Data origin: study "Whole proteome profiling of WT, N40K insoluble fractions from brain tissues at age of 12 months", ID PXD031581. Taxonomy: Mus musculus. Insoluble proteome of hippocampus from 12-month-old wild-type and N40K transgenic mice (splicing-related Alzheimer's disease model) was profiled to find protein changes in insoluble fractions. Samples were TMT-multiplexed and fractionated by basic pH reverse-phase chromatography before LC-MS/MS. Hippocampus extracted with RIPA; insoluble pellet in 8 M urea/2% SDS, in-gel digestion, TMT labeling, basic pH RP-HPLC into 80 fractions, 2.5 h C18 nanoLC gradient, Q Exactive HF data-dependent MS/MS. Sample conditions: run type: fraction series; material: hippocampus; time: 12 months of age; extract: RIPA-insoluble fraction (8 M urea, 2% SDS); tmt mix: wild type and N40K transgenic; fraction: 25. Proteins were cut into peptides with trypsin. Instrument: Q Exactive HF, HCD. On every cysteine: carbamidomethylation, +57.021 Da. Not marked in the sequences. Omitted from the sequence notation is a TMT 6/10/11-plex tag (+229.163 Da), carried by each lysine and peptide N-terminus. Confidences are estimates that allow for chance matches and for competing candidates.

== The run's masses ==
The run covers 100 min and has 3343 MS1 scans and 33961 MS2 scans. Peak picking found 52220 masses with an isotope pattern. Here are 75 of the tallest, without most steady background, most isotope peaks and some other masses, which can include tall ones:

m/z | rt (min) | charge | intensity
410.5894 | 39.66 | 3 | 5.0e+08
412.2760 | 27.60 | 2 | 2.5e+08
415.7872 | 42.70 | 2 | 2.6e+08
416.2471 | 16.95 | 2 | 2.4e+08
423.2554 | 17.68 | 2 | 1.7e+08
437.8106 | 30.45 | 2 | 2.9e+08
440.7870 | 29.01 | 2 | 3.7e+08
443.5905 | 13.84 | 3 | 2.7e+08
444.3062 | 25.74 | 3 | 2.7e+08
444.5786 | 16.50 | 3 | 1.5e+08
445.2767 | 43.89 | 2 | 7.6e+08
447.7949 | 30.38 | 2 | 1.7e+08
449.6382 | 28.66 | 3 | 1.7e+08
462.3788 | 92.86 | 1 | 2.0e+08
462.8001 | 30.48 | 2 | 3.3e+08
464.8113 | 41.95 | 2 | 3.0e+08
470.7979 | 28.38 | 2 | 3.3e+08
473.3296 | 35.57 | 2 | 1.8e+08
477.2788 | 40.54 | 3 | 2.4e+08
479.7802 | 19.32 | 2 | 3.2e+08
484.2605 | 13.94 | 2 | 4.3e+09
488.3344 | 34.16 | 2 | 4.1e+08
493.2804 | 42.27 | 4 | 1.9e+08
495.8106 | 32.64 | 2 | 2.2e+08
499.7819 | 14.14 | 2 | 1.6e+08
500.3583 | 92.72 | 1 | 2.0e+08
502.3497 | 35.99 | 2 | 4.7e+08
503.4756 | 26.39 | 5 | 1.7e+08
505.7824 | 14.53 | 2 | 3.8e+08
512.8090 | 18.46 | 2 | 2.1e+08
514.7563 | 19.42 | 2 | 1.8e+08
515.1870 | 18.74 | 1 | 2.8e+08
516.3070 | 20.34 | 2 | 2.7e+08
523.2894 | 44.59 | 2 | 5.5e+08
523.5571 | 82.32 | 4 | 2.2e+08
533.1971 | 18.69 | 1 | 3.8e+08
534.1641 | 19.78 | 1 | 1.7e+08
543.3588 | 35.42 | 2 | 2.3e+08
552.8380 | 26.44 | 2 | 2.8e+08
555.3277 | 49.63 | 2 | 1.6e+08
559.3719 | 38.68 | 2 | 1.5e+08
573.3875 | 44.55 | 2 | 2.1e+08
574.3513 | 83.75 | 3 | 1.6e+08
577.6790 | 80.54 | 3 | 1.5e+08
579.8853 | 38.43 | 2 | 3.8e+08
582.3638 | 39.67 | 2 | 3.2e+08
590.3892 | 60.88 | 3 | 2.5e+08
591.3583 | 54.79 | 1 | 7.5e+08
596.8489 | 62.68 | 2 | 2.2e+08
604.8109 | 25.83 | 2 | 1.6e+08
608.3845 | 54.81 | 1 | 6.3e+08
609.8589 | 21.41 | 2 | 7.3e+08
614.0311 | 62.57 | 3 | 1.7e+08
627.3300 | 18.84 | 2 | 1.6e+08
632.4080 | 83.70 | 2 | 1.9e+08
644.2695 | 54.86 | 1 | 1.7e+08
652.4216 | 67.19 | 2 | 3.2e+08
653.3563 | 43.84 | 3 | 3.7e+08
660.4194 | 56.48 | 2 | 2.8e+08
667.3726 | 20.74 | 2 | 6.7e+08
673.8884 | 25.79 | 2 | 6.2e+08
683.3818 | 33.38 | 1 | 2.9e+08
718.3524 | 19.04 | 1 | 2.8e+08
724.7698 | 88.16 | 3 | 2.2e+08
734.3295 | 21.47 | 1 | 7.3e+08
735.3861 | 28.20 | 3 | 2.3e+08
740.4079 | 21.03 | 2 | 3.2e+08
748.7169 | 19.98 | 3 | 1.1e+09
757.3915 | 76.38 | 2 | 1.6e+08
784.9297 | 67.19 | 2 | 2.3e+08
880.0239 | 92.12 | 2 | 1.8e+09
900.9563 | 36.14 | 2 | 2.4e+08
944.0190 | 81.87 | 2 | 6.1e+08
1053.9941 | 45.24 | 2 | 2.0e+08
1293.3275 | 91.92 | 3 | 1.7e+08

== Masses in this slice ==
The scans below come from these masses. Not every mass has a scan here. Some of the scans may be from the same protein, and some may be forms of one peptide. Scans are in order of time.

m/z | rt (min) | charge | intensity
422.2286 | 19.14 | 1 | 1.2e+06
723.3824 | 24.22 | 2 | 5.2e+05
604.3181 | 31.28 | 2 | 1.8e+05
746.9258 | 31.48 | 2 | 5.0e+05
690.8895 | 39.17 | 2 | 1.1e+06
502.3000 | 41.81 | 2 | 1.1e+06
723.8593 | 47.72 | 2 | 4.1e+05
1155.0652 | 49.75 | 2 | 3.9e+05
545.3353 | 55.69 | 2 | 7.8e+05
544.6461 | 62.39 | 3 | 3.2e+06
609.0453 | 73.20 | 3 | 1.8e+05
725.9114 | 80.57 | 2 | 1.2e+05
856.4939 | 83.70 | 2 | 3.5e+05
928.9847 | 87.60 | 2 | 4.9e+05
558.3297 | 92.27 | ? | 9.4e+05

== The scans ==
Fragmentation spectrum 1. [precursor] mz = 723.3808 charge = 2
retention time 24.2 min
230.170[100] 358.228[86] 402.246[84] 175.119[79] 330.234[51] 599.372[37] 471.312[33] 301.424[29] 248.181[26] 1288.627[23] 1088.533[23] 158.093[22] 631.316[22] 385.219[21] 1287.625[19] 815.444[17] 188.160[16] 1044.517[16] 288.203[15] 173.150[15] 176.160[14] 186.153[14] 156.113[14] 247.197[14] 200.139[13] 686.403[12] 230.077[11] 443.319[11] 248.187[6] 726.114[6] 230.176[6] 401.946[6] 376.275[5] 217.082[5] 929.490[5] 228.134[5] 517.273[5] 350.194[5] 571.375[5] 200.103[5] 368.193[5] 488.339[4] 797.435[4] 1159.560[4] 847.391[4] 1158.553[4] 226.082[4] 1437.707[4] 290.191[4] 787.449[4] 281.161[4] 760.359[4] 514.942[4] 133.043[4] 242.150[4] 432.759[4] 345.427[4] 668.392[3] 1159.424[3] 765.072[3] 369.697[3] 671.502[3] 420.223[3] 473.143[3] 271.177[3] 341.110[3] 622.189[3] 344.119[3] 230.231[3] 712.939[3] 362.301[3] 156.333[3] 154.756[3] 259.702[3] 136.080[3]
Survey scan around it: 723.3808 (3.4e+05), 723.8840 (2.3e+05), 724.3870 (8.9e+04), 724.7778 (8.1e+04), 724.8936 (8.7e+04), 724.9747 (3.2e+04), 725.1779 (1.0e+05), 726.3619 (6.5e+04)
Proposed peptide: QLQSENDNLR (0.99)
Protein: Centrosomal protein of 85 kDa-like (Cep85l, A0A1W2P884)
Assigned peaks:
- 175.119: y1
- 288.203: y2
- 402.246: y3
- 517.273: y4
- 631.316: y5
- 760.359: y6
- 847.391: y7
- 1088.533: y9
- 358.228: b1
- 471.312: b2
- 599.372: b3
- 686.403: b4
- 815.444: b5
- 929.490: b6
- 1044.517: b7
- 1158.553: b8
- 158.093: y1-NH3
- 271.177: y2-NH3
- 385.219: y3-NH3
- 668.392: b4-H2O
- 797.435: b5-H2O
- 330.234: a1
- 443.319: a2
- 571.375: a3
- 787.449: a5
- 200.139: int. NL-CO
- 217.082: int. SE
- 228.134: int. NL
- 230.077: int. ND
- 242.150: int. LQ
- 344.119: int. NDN
- 230.170: whole tag
- 1159.560: b8 13C

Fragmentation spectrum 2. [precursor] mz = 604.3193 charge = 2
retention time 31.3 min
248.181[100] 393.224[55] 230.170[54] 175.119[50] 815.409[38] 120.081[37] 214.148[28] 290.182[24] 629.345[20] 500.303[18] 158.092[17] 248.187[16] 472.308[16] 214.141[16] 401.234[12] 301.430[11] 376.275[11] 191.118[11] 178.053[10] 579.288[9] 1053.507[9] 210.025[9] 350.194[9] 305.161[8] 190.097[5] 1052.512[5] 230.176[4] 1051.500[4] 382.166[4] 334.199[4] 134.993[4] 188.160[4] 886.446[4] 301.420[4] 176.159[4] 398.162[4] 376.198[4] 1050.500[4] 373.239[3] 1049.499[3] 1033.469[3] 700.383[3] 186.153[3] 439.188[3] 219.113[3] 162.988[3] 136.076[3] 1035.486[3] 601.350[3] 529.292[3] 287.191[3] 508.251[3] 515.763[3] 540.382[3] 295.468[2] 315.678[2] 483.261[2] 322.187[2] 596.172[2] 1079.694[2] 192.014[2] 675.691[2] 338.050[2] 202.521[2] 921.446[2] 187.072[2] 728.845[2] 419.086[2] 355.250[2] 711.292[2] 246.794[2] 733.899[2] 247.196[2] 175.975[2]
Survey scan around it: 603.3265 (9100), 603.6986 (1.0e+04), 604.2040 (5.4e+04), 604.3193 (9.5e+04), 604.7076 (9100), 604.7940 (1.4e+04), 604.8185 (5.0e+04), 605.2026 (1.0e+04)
Proposed peptide: GNVEADAFR (0.99)
Protein: F-box only protein 22 (Fbxo22, Q78JE5)
Assigned peaks:
- 175.119: y1
- 322.187: y2
- 393.224: y3
- 508.251: y4
- 579.288: y5
- 921.446: y8
- 287.191: b1
- 401.234: b2
- 500.303: b3
- 629.345: b4
- 700.383: b5
- 815.409: b6
- 886.446: b7
- 158.092: y1-NH3
- 305.161: y2-NH3
- 376.198: y3-NH3
- 373.239: a2
- 472.308: a3
- 601.350: a4
- 187.072: int. AD
- 191.118: int. AF-CO
- 219.113: int. AF
- 120.081: immonium F
- 230.170: whole tag

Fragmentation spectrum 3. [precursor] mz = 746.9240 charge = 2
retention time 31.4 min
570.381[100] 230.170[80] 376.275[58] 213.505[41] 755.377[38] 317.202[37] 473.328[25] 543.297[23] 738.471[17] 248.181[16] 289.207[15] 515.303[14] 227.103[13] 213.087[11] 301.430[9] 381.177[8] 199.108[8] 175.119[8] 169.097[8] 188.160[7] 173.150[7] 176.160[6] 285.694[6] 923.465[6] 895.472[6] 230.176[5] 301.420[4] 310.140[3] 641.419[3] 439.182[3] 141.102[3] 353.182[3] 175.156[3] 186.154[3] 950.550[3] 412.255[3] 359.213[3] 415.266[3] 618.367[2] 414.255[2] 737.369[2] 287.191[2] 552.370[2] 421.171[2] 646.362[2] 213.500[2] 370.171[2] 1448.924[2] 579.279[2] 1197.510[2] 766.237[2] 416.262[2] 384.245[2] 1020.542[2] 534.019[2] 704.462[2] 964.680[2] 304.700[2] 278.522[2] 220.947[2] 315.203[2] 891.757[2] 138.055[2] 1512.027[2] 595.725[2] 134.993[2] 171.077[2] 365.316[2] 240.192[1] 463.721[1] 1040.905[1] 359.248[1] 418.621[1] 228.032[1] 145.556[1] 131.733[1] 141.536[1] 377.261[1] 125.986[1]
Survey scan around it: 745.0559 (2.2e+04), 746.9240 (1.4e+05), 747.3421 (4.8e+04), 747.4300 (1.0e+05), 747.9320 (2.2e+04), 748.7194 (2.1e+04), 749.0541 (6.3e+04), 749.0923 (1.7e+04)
Proposed peptide: SPEPDPAPPK (0.99)
Protein: Centrosomal protein of 170 kDa protein B (Cep170b, Q80U49)
Assigned peaks:
- 376.275: y1
- 473.328: y2
- 570.381: y3
- 641.419: y4
- 738.471: y5
- 950.550: y7
- 317.202: b1
- 414.255: b2
- 543.297: b3
- 755.377: b5
- 923.465: b7
- 359.248: y1-NH3
- 552.370: y3-H2O
- 737.369: b5-H2O
- 289.207: a1
- 515.303: a3
- 895.472: a7
- 141.102: int. PA-CO
- 169.097: int. PA
- 199.108: int. PE-CO
- 213.087: int. PD
- 227.103: int. PE
- 310.140: int. PDP
- 381.177: int. PDPA
- 439.182: int. PEPD
- 230.170: whole tag

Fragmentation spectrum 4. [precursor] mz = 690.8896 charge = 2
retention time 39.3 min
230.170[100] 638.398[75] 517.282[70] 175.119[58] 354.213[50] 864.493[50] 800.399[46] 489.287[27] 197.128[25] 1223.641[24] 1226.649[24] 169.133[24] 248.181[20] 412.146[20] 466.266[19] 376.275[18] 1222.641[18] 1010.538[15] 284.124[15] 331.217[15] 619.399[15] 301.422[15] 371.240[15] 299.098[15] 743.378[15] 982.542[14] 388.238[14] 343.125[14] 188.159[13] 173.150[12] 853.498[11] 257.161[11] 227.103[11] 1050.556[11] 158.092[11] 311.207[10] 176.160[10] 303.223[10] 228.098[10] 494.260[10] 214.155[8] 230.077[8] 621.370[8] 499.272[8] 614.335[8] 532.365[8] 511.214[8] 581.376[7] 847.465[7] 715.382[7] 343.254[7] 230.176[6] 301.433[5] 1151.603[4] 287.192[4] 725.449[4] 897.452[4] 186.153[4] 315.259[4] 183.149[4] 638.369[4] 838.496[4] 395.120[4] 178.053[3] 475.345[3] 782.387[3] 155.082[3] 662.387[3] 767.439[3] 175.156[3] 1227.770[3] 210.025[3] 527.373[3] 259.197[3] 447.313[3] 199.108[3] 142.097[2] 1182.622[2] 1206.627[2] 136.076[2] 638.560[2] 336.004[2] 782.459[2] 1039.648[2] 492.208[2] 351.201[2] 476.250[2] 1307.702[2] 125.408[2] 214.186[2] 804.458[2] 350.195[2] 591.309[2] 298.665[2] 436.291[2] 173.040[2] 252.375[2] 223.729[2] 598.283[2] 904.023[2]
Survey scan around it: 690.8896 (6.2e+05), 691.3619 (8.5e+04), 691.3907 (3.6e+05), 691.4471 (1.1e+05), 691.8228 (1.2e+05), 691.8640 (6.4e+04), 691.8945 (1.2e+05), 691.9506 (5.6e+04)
Proposed peptide: TGEPEGPLPVR (0.99)
Protein: Centrosomal protein of 170 kDa protein B (Cep170b, Q80U49)
Assigned peaks:
- 175.119: y1
- 371.240: y3
- 581.376: y5
- 638.398: y6
- 767.439: y7
- 864.493: y8
- 1050.556: y10
- 331.217: b1
- 388.238: b2
- 517.282: b3
- 614.335: b4
- 743.378: b5
- 800.399: b6
- 897.452: b7
- 1010.538: b8
- 158.092: y1-NH3
- 257.161: y2-NH3
- 354.213: y3-NH3
- 621.370: y6-NH3
- 847.465: y8-NH3
- 499.272: b3-H2O
- 782.387: b6-H2O
- 303.223: a1
- 489.287: a3
- 715.382: a5
- 982.542: a8
- 155.082: int. GP
- 169.133: int. PV-CO
- 197.128: int. PV
- 199.108: int. EP-CO
- 227.103: int. EP
- 284.124: int. GEP
- 494.260: int. PEGPL
- 230.170: whole tag

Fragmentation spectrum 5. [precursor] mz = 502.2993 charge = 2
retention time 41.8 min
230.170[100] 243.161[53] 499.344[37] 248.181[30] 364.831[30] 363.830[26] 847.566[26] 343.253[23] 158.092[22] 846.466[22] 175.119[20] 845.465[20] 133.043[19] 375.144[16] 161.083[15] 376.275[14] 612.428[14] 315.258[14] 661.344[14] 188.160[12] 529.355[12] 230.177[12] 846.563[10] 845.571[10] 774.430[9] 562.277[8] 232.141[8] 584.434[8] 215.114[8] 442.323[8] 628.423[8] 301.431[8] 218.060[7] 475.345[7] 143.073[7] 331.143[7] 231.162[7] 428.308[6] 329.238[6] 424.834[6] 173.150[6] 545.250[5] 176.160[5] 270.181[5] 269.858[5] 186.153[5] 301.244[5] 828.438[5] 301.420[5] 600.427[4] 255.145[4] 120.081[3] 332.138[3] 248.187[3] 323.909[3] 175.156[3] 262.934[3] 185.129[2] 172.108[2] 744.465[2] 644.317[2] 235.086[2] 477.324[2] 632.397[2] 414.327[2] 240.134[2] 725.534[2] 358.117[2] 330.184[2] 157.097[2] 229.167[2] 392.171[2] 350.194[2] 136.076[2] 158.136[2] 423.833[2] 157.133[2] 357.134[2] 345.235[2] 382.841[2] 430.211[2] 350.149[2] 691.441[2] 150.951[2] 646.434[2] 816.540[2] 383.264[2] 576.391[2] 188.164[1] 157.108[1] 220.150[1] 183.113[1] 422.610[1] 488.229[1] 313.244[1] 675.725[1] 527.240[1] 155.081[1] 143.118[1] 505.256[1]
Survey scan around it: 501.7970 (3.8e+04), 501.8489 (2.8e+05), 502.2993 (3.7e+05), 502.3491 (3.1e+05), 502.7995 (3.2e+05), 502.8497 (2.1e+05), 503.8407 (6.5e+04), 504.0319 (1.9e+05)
Proposed peptide: LVGLCGR (0.99)
Protein: Serine/threonine-protein kinase VRK3 (Vrk3, Q8K3G5)
Assigned peaks:
- 175.119: y1
- 232.141: y2
- 392.171: y3
- 505.256: y4
- 562.277: y5
- 661.344: y6
- 343.253: b1
- 442.323: b2
- 499.344: b3
- 612.428: b4
- 157.108: y1-H2O
- 158.092: y1-NH3
- 215.114: y2-NH3
- 375.144: y3-NH3
- 488.229: y4-NH3
- 545.250: y5-NH3
- 644.317: y6-NH3
- 315.258: a1
- 414.327: a2
- 584.434: a4
- 270.181: int. VGL
- 331.143: int. GLC
- 430.211: int. VGLC
- 133.043: immonium C(cam)
- 230.170: whole tag

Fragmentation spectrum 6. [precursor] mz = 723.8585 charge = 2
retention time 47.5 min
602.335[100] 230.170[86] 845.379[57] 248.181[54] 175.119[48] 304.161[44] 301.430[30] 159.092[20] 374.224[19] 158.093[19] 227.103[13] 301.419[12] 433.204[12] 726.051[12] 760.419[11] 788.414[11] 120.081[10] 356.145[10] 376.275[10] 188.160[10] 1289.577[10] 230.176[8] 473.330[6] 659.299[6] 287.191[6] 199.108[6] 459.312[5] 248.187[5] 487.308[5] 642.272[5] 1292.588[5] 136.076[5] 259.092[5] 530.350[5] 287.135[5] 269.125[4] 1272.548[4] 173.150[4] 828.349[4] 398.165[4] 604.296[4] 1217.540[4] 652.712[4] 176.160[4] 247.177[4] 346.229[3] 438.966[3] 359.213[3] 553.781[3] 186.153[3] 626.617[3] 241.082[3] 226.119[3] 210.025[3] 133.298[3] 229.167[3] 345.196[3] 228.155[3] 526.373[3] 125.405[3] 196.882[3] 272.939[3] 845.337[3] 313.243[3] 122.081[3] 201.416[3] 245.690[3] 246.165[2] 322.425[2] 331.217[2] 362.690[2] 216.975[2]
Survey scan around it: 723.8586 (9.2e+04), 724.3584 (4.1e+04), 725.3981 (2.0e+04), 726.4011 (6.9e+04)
Proposed peptide: GSLDWPEEER (0.99)
Protein: Centrosomal protein of 170 kDa protein B (Cep170b, Q80U49)
Assigned peaks:
- 175.119: y1
- 304.161: y2
- 433.204: y3
- 659.299: y5
- 845.379: y6
- 287.191: b1
- 374.224: b2
- 487.308: b3
- 602.335: b4
- 788.414: b5
- 158.093: y1-NH3
- 287.135: y2-NH3
- 642.272: y5-NH3
- 828.349: y6-NH3
- 346.229: a2
- 459.312: a3
- 760.419: a5
- 199.108: int. PE-CO
- 227.103: int. PE
- 241.082: int. EE-H2O
- 259.092: int. EE
- 356.145: int. PEE
- 159.092: immonium W
- 230.170: whole tag

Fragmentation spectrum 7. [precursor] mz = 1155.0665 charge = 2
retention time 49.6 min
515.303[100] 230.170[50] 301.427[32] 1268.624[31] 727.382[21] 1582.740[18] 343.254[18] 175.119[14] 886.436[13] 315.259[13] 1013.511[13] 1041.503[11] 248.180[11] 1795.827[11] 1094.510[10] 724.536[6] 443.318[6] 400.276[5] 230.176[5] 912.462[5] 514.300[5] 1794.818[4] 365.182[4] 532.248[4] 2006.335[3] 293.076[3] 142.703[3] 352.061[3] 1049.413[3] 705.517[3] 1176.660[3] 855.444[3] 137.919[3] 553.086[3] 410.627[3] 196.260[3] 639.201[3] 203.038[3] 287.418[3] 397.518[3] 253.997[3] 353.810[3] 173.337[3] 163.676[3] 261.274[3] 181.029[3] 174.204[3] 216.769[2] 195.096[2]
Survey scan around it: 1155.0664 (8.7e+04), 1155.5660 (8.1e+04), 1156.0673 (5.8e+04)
Proposed peptide: LGDPDGAGEPPSTPSGLGAGGDR (0.90)
Protein: Dystrophia myotonica WD repeat-containing protein (Dmwd, Q08274)
Assigned peaks:
- 175.119: y1
- 532.248: y6
- 886.436: y10
- 1268.624: y14
- 1582.740: y18
- 1794.818: y20
- 343.254: b1
- 400.276: b2
- 515.303: b3
- 727.382: b5
- 855.444: b7
- 912.462: b8
- 1041.503: b9
- 315.259: a1
- 1013.511: a9
- 230.170: whole tag

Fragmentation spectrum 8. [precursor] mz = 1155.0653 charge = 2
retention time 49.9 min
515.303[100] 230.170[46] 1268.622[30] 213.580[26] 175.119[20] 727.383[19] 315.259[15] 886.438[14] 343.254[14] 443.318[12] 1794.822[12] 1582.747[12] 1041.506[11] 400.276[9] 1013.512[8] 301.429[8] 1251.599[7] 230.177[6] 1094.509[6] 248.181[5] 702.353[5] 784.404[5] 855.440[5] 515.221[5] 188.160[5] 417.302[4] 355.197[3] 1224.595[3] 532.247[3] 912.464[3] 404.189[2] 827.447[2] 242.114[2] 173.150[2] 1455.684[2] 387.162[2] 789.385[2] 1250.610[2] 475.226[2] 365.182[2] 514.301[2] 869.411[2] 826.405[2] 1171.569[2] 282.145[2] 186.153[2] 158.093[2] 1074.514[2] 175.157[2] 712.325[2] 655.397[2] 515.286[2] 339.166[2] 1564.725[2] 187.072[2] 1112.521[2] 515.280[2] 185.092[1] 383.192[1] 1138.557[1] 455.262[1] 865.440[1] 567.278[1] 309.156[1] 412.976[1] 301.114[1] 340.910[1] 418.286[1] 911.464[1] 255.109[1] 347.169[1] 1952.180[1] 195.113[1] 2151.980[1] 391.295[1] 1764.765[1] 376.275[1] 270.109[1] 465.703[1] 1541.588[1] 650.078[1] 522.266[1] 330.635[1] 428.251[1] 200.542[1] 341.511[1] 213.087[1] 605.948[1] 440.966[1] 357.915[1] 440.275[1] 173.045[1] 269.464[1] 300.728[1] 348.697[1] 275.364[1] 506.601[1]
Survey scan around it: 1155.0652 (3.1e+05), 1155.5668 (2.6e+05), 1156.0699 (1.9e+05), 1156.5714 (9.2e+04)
The same precursor as scan 7 and at about the same time. The peaks in common include that scan's b8, b9, y1, y6, y10, y14, y18 and y20.
Proposed peptide: LGDPDGAGEPPSTPSGLGAGGDR (0.99)
Protein: Dystrophia myotonica WD repeat-containing protein (Dmwd, Q08274)
Assigned peaks:
- 175.119: y1
- 347.169: y3
- 404.189: y4
- 475.226: y5
- 532.247: y6
- 702.353: y8
- 789.385: y9
- 886.438: y10
- 1074.514: y12
- 1171.569: y13
- 1268.622: y14
- 1582.747: y18
- 1794.822: y20
- 343.254: b1
- 400.276: b2
- 515.303: b3
- 727.383: b5
- 784.404: b6
- 855.440: b7
- 912.464: b8
- 1041.506: b9
- 1138.557: b10
- 158.093: y1-NH3
- 387.162: y4-NH3
- 515.221: y6-NH3
- 869.411: y10-NH3
- 1250.610: y14-H2O
- 1251.599: y14-NH3
- 1564.725: y18-H2O
- 315.259: a1
- 827.447: a7
- 1013.512: a9
- 185.092: int. PS
- 187.072: int. GE
- 195.113: int. PP
- 213.087: int. DP
- 242.114: int. PSG
- 270.109: int. GDP
- 282.145: int. PPS
- 301.114: int. DGAG
- 355.197: int. PSGL
- 383.192: int. PPST
- 567.278: int. PPSTPS
- 230.170: whole tag

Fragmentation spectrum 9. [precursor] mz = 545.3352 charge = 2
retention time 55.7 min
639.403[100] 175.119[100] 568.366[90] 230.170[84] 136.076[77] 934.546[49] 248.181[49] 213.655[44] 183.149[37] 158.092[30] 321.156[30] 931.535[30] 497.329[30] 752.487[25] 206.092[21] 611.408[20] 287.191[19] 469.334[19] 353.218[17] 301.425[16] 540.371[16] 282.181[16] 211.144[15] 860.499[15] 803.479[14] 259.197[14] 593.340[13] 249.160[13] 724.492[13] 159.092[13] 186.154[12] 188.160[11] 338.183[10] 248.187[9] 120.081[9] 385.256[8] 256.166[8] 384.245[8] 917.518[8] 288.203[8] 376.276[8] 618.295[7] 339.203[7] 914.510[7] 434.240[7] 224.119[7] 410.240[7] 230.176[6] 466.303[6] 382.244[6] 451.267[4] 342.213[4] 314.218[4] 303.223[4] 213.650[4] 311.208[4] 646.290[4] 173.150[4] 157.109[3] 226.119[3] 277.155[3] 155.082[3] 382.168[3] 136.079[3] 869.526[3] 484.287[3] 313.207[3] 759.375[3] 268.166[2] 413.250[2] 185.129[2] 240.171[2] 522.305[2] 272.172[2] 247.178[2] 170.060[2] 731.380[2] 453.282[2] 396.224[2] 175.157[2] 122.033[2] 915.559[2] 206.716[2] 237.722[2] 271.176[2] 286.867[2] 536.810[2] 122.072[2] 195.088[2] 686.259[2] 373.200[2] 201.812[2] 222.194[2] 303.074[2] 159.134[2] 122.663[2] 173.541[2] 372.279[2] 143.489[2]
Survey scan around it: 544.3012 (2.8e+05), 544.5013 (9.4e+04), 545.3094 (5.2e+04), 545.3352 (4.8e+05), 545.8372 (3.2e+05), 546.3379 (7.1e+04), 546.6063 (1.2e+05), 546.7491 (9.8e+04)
Proposed peptide: GPIAALYR (0.99)
Protein: Ciliary microtubule associated protein 1B (Cimap1b, Q5M8M2)
Assigned peaks:
- 175.119: y1
- 338.183: y2
- 451.267: y3
- 522.305: y4
- 593.340: y5
- 803.479: y7
- 287.191: b1
- 384.245: b2
- 497.329: b3
- 568.366: b4
- 639.403: b5
- 752.487: b6
- 915.559: b7
- 157.109: y1-H2O
- 158.092: y1-NH3
- 321.156: y2-NH3
- 434.240: y3-NH3
- 259.197: a1
- 469.334: a3
- 540.371: a4
- 611.408: a5
- 724.492: a6
- 183.149: int. PI-CO
- 185.129: int. IA
- 211.144: int. PI
- 249.160: int. LY-CO
- 256.166: int. IAA
- 277.155: int. LY
- 282.181: int. PIA
- 353.218: int. PIAA
- 466.303: int. PIAAL
- 136.076: immonium Y
- 230.170: whole tag

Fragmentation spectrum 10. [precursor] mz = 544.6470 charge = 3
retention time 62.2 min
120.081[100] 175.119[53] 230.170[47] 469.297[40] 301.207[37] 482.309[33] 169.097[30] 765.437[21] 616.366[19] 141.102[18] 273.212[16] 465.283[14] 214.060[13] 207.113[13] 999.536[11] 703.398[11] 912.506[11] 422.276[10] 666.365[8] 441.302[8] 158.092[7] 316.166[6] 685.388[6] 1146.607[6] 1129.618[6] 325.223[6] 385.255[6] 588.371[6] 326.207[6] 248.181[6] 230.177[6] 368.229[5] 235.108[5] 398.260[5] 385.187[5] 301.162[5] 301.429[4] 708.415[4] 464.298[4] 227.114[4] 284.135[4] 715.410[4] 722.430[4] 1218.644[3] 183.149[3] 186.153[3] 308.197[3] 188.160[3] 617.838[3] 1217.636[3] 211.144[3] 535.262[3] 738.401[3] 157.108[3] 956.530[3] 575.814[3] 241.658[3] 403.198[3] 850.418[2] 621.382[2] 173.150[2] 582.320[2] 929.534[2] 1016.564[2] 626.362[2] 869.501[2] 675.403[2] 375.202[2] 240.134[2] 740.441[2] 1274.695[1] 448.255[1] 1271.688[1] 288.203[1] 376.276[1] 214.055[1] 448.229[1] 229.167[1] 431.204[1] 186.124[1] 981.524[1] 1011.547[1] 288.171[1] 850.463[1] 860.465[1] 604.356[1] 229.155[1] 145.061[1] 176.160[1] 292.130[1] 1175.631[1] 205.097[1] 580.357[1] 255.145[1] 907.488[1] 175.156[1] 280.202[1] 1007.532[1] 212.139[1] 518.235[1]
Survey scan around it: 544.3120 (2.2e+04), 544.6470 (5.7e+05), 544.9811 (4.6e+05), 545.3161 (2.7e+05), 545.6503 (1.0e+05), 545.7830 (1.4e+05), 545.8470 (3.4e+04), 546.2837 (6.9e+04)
Proposed peptide: APAFSFGSRPPLR (0.99)
Protein: Ciliary microtubule associated protein 1B (Cimap1b, Q5M8M2)
Assigned peaks:
- 175.119: y1
- 288.203: y2
- 385.255: y3
- 482.309: y4
- 241.658: y4^2
- 929.534: y8
- 1016.564: y9
- 582.320: y10^2
- 617.838: y11^2
- 666.365: y12^2
- 301.207: b1
- 398.260: b2
- 469.297: b3
- 616.366: b4
- 703.398: b5
- 850.463: b6
- 907.488: b7
- 575.814: b9^2
- 157.108: y1-H2O
- 158.092: y1-NH3
- 368.229: y3-NH3
- 464.298: y4-H2O
- 465.283: y4-NH3
- 621.382: y5-NH3
- 708.415: y6-NH3
- 765.437: y7-NH3
- 912.506: y8-NH3
- 999.536: y9-NH3
- 1146.607: y10-NH3
- 1217.636: y11-NH3
- 685.388: b5-H2O
- 273.212: a1
- 441.302: a3
- 588.371: a4
- 675.403: a5
- 141.102: int. PA-CO
- 145.061: int. GS
- 169.097: int. PA
- 183.149: int. PL-CO
- 205.097: int. FG
- 207.113: int. FS-CO
- 211.144: int. PL
- 235.108: int. FS
- 292.130: int. SFG
- 301.162: int. GSR
- 308.197: int. PPL
- 316.166: int. PAF
- 403.198: int. PAFS
- 448.229: int. FGSR
- 120.081: immonium F
- 230.170: whole tag
- 1218.644: y11-NH3 13C

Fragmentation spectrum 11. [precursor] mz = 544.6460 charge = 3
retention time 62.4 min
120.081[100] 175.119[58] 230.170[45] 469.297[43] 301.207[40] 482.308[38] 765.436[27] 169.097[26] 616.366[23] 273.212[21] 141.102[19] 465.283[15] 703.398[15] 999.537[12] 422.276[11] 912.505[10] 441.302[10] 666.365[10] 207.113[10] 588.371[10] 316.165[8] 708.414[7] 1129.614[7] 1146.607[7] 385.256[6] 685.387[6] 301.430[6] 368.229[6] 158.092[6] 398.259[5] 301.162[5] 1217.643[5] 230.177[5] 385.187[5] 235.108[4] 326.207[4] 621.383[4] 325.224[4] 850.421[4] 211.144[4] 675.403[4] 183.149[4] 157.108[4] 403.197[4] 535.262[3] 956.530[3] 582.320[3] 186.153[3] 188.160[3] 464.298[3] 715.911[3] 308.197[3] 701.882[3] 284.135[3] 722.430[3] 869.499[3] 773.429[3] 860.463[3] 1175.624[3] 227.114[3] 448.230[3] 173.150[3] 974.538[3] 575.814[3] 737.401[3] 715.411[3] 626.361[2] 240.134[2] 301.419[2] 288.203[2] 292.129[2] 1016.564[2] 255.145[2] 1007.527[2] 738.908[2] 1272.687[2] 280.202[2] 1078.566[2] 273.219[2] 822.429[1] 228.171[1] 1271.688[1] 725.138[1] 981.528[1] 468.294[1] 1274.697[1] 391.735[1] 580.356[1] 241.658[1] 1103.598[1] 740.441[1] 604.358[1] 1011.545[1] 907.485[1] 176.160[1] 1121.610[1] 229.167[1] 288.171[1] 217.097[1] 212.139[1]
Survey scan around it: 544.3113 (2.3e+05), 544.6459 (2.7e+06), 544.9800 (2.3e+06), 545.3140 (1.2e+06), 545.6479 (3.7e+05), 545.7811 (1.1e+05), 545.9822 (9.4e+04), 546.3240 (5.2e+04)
The same precursor as scan 10 and at about the same time. Shared peaks include scan 10's y1, y2, y3, y4, y4^2, y9, y10^2 and y12^2.
Proposed peptide: APAFSFGSRPPLR (0.99)
Protein: Ciliary microtubule associated protein 1B (Cimap1b, Q5M8M2)
Assigned peaks:
- 175.119: y1
- 288.203: y2
- 385.256: y3
- 482.308: y4
- 241.658: y4^2
- 391.735: y7^2
- 1016.564: y9
- 582.320: y10^2
- 666.365: y12^2
- 301.207: b1
- 398.259: b2
- 469.297: b3
- 616.366: b4
- 703.398: b5
- 907.485: b7
- 575.814: b9^2
- 157.108: y1-H2O
- 158.092: y1-NH3
- 368.229: y3-NH3
- 464.298: y4-H2O
- 465.283: y4-NH3
- 621.383: y5-NH3
- 708.414: y6-NH3
- 765.436: y7-NH3
- 912.505: y8-NH3
- 999.537: y9-NH3
- 1146.607: y10-NH3
- 1217.643: y11-NH3
- 685.387: b5-H2O
- 273.212: a1
- 441.302: a3
- 588.371: a4
- 675.403: a5
- 141.102: int. PA-CO
- 169.097: int. PA
- 183.149: int. PL-CO
- 207.113: int. FS-CO
- 211.144: int. PL
- 217.097: int. FS-H2O
- 235.108: int. FS
- 292.129: int. SFG
- 301.162: int. GSR
- 308.197: int. PPL
- 316.165: int. PAF
- 403.197: int. PAFS
- 448.230: int. FGSR
- 120.081: immonium F
- 230.170: whole tag

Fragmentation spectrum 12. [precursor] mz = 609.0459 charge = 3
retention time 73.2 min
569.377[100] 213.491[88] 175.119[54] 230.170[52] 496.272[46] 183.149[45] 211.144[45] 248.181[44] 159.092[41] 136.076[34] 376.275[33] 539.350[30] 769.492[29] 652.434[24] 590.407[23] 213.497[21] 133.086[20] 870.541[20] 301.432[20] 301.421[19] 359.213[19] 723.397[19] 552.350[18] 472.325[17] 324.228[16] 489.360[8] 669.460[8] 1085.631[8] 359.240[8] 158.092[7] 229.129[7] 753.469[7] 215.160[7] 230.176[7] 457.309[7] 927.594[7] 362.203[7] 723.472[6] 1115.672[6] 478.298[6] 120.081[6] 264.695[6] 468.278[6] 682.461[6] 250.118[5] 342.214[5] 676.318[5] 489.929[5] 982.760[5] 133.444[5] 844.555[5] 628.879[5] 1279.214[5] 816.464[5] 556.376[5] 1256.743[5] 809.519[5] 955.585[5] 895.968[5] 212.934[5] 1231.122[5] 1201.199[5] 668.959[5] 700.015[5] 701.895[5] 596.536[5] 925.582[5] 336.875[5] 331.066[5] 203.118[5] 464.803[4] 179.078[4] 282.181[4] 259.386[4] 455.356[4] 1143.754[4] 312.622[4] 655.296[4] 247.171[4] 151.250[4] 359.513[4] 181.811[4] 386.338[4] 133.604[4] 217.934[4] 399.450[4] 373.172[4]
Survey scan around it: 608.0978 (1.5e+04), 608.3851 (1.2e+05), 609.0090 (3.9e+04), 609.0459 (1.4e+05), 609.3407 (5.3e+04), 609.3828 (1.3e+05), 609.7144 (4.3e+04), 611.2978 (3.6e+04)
Proposed peptide: RAVLASQTSLPLLAR (0.99)
Protein: Syntaxin-binding protein 4 (Stxbp4, Q9WV89)
Assigned peaks:
- 175.119: y1
- 359.240: y3
- 472.325: y4
- 569.377: y5
- 682.461: y6
- 769.492: y7
- 870.541: y8
- 1085.631: y10
- 457.309: b2
- 556.376: b3
- 669.460: b4
- 955.585: b7
- 478.298: b7^2
- 1256.743: b10
- 628.879: b10^2
- 158.092: y1-NH3
- 229.129: y2-NH3
- 342.214: y3-NH3
- 552.350: y5-NH3
- 539.350: b3-NH3
- 652.434: b4-NH3
- 723.472: b5-NH3
- 809.519: b6-H2O
- 927.594: a7
- 324.228: int. LPL
- 230.170: whole tag

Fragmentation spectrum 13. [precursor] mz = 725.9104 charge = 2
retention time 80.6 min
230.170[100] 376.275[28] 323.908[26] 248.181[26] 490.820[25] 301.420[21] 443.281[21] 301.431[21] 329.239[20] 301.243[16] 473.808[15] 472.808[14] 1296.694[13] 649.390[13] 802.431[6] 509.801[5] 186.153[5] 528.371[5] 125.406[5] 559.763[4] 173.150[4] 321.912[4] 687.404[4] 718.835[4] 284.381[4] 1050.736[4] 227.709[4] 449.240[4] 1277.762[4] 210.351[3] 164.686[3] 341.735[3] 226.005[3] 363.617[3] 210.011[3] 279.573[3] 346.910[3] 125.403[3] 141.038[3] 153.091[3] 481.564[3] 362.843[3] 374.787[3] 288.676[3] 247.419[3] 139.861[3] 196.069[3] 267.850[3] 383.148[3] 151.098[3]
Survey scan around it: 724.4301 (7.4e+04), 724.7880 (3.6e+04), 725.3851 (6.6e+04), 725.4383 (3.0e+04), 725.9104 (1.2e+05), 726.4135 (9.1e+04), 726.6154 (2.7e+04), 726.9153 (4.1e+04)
Proposed peptide: VNLMDCLK (0.98)
Protein: Desmocollin-2 (Dsc2, P55292)
Assigned peaks:
- 376.275: y1
- 649.390: y3
- 329.239: b1
- 443.281: b2
- 687.404: b4
- 802.431: b5
- 301.243: a1
- 528.371: a3
- 230.170: whole tag

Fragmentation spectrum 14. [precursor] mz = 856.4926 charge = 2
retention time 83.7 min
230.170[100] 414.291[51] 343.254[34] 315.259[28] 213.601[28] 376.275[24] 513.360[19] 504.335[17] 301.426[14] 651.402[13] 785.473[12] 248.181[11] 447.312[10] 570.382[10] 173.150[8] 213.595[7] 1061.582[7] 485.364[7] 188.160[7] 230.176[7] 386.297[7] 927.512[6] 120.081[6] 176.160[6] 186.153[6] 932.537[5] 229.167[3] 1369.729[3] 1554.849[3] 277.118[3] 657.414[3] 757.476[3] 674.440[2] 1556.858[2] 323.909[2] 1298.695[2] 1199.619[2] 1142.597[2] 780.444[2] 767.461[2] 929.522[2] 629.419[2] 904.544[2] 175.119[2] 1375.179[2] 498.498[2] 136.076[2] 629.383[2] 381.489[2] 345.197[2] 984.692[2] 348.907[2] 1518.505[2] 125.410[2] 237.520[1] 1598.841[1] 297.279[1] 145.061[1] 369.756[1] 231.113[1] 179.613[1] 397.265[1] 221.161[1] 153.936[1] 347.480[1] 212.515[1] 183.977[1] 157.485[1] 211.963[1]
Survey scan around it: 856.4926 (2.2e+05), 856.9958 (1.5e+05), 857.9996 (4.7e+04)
Proposed peptide: LAVGSQFEFGAK (0.99)
Protein: Complement factor H (Cfh, P06909)
Assigned peaks:
- 376.275: y1
- 447.312: y2
- 504.335: y3
- 651.402: y4
- 780.444: y5
- 927.512: y6
- 1142.597: y8
- 1199.619: y9
- 1298.695: y10
- 1369.729: y11
- 343.254: b1
- 414.291: b2
- 513.360: b3
- 570.382: b4
- 657.414: b5
- 785.473: b6
- 932.537: b7
- 1061.582: b8
- 767.461: b6-H2O
- 315.259: a1
- 386.297: a2
- 485.364: a3
- 629.419: a5
- 757.476: a6
- 904.544: a7
- 145.061: int. GS
- 277.118: int. FE
- 120.081: immonium F
- 230.170: whole tag

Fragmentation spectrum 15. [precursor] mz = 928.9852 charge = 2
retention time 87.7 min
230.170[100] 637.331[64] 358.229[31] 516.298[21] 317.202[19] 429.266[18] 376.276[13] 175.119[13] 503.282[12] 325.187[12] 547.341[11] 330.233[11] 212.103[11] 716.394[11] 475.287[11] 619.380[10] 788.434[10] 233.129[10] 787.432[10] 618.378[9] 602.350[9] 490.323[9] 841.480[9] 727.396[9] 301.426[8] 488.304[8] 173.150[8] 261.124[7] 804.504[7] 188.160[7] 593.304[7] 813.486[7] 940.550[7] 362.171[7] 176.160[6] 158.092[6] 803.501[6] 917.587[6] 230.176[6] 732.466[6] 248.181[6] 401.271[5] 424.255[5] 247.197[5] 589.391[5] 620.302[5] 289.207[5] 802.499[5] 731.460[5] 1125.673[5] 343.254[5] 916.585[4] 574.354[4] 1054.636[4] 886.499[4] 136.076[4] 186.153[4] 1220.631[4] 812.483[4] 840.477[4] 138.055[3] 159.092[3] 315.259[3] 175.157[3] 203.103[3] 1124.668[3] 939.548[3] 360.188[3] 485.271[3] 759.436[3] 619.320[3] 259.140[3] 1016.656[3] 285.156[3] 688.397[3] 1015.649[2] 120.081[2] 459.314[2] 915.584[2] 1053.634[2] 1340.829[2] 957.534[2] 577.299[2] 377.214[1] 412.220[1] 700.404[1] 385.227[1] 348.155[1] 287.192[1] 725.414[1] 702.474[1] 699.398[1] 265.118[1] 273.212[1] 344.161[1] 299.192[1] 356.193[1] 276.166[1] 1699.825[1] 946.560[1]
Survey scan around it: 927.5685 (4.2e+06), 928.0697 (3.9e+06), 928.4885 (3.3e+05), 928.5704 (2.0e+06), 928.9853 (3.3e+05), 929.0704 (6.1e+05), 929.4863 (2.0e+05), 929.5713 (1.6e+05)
Proposed peptide: SWVNAVAFDPYTTR isolated at M+1 (0.99)
Protein: Dystrophia myotonica WD repeat-containing protein (Dmwd, Q08274)
Assigned peaks:
- 175.119: y1
- 276.166: y2
- 377.214: y3
- 637.331: y5
- 317.202: b1
- 503.282: b2
- 602.350: b3
- 716.394: b4
- 787.432: b5
- 886.499: b6
- 957.534: b7
- 158.092: y1-NH3
- 259.140: y2-NH3
- 360.188: y3-NH3
- 619.320: y5-H2O
- 620.302: y5-NH3
- 485.271: b2-H2O
- 289.207: a1
- 475.287: a2
- 574.354: a3
- 688.397: a4
- 759.436: a5
- 285.156: int. VNA
- 344.161: int. PYT-H2O
- 356.193: int. NAVA
- 362.171: int. PYT
- 120.081: immonium F
- 136.076: immonium Y
- 159.092: immonium W
- 230.170: whole tag
- 788.434: b5 13C

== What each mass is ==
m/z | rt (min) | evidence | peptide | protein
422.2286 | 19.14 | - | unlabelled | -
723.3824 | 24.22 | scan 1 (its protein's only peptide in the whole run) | QLQSENDNLR | Cep85l (rests on one peptide)
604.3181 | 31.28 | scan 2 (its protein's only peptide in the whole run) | GNVEADAFR | Fbxo22 (rests on one peptide)
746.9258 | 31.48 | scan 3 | SPEPDPAPPK | Cep170b
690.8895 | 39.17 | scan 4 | TGEPEGPLPVR | Cep170b
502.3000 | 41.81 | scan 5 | LVGLCGR | Vrk3
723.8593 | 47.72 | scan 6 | GSLDWPEEER | Cep170b
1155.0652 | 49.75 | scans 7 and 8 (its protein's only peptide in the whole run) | LGDPDGAGEPPSTPSGLGAGGDR | Dmwd (rests on one peptide)
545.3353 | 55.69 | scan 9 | GPIAALYR | Cimap1b
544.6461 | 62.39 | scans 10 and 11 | APAFSFGSRPPLR | Cimap1b
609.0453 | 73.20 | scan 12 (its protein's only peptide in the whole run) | RAVLASQTSLPLLAR | Stxbp4 (rests on one peptide)
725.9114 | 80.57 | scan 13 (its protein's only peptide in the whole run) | VNLMDCLK | Dsc2 (rests on one peptide)
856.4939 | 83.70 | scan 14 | LAVGSQFEFGAK | Cfh
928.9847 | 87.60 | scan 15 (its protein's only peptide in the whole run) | SWVNAVAFDPYTTR isolated at M+1 | Dmwd (rests on one peptide)
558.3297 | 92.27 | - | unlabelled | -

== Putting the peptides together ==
- Scans 3, 4 and 6: 3 peptides of Centrosomal protein of 170 kDa protein B (Cep170b, Q80U49). These scans cover residues 684-694, 843-852 and 1031-1040 of its 1574 residues.
- Scans 7, 8 and 15: 2 peptides of Dystrophia myotonica WD repeat-containing protein (Dmwd, Q08274). These scans cover residues 100-122 and 366-379 of its 665 residues.
- Scans 9, 10 and 11: 2 peptides of Ciliary microtubule associated protein 1B (Cimap1b, Q5M8M2). These scans cover residues 17-24 and 48-60 of its 238 residues.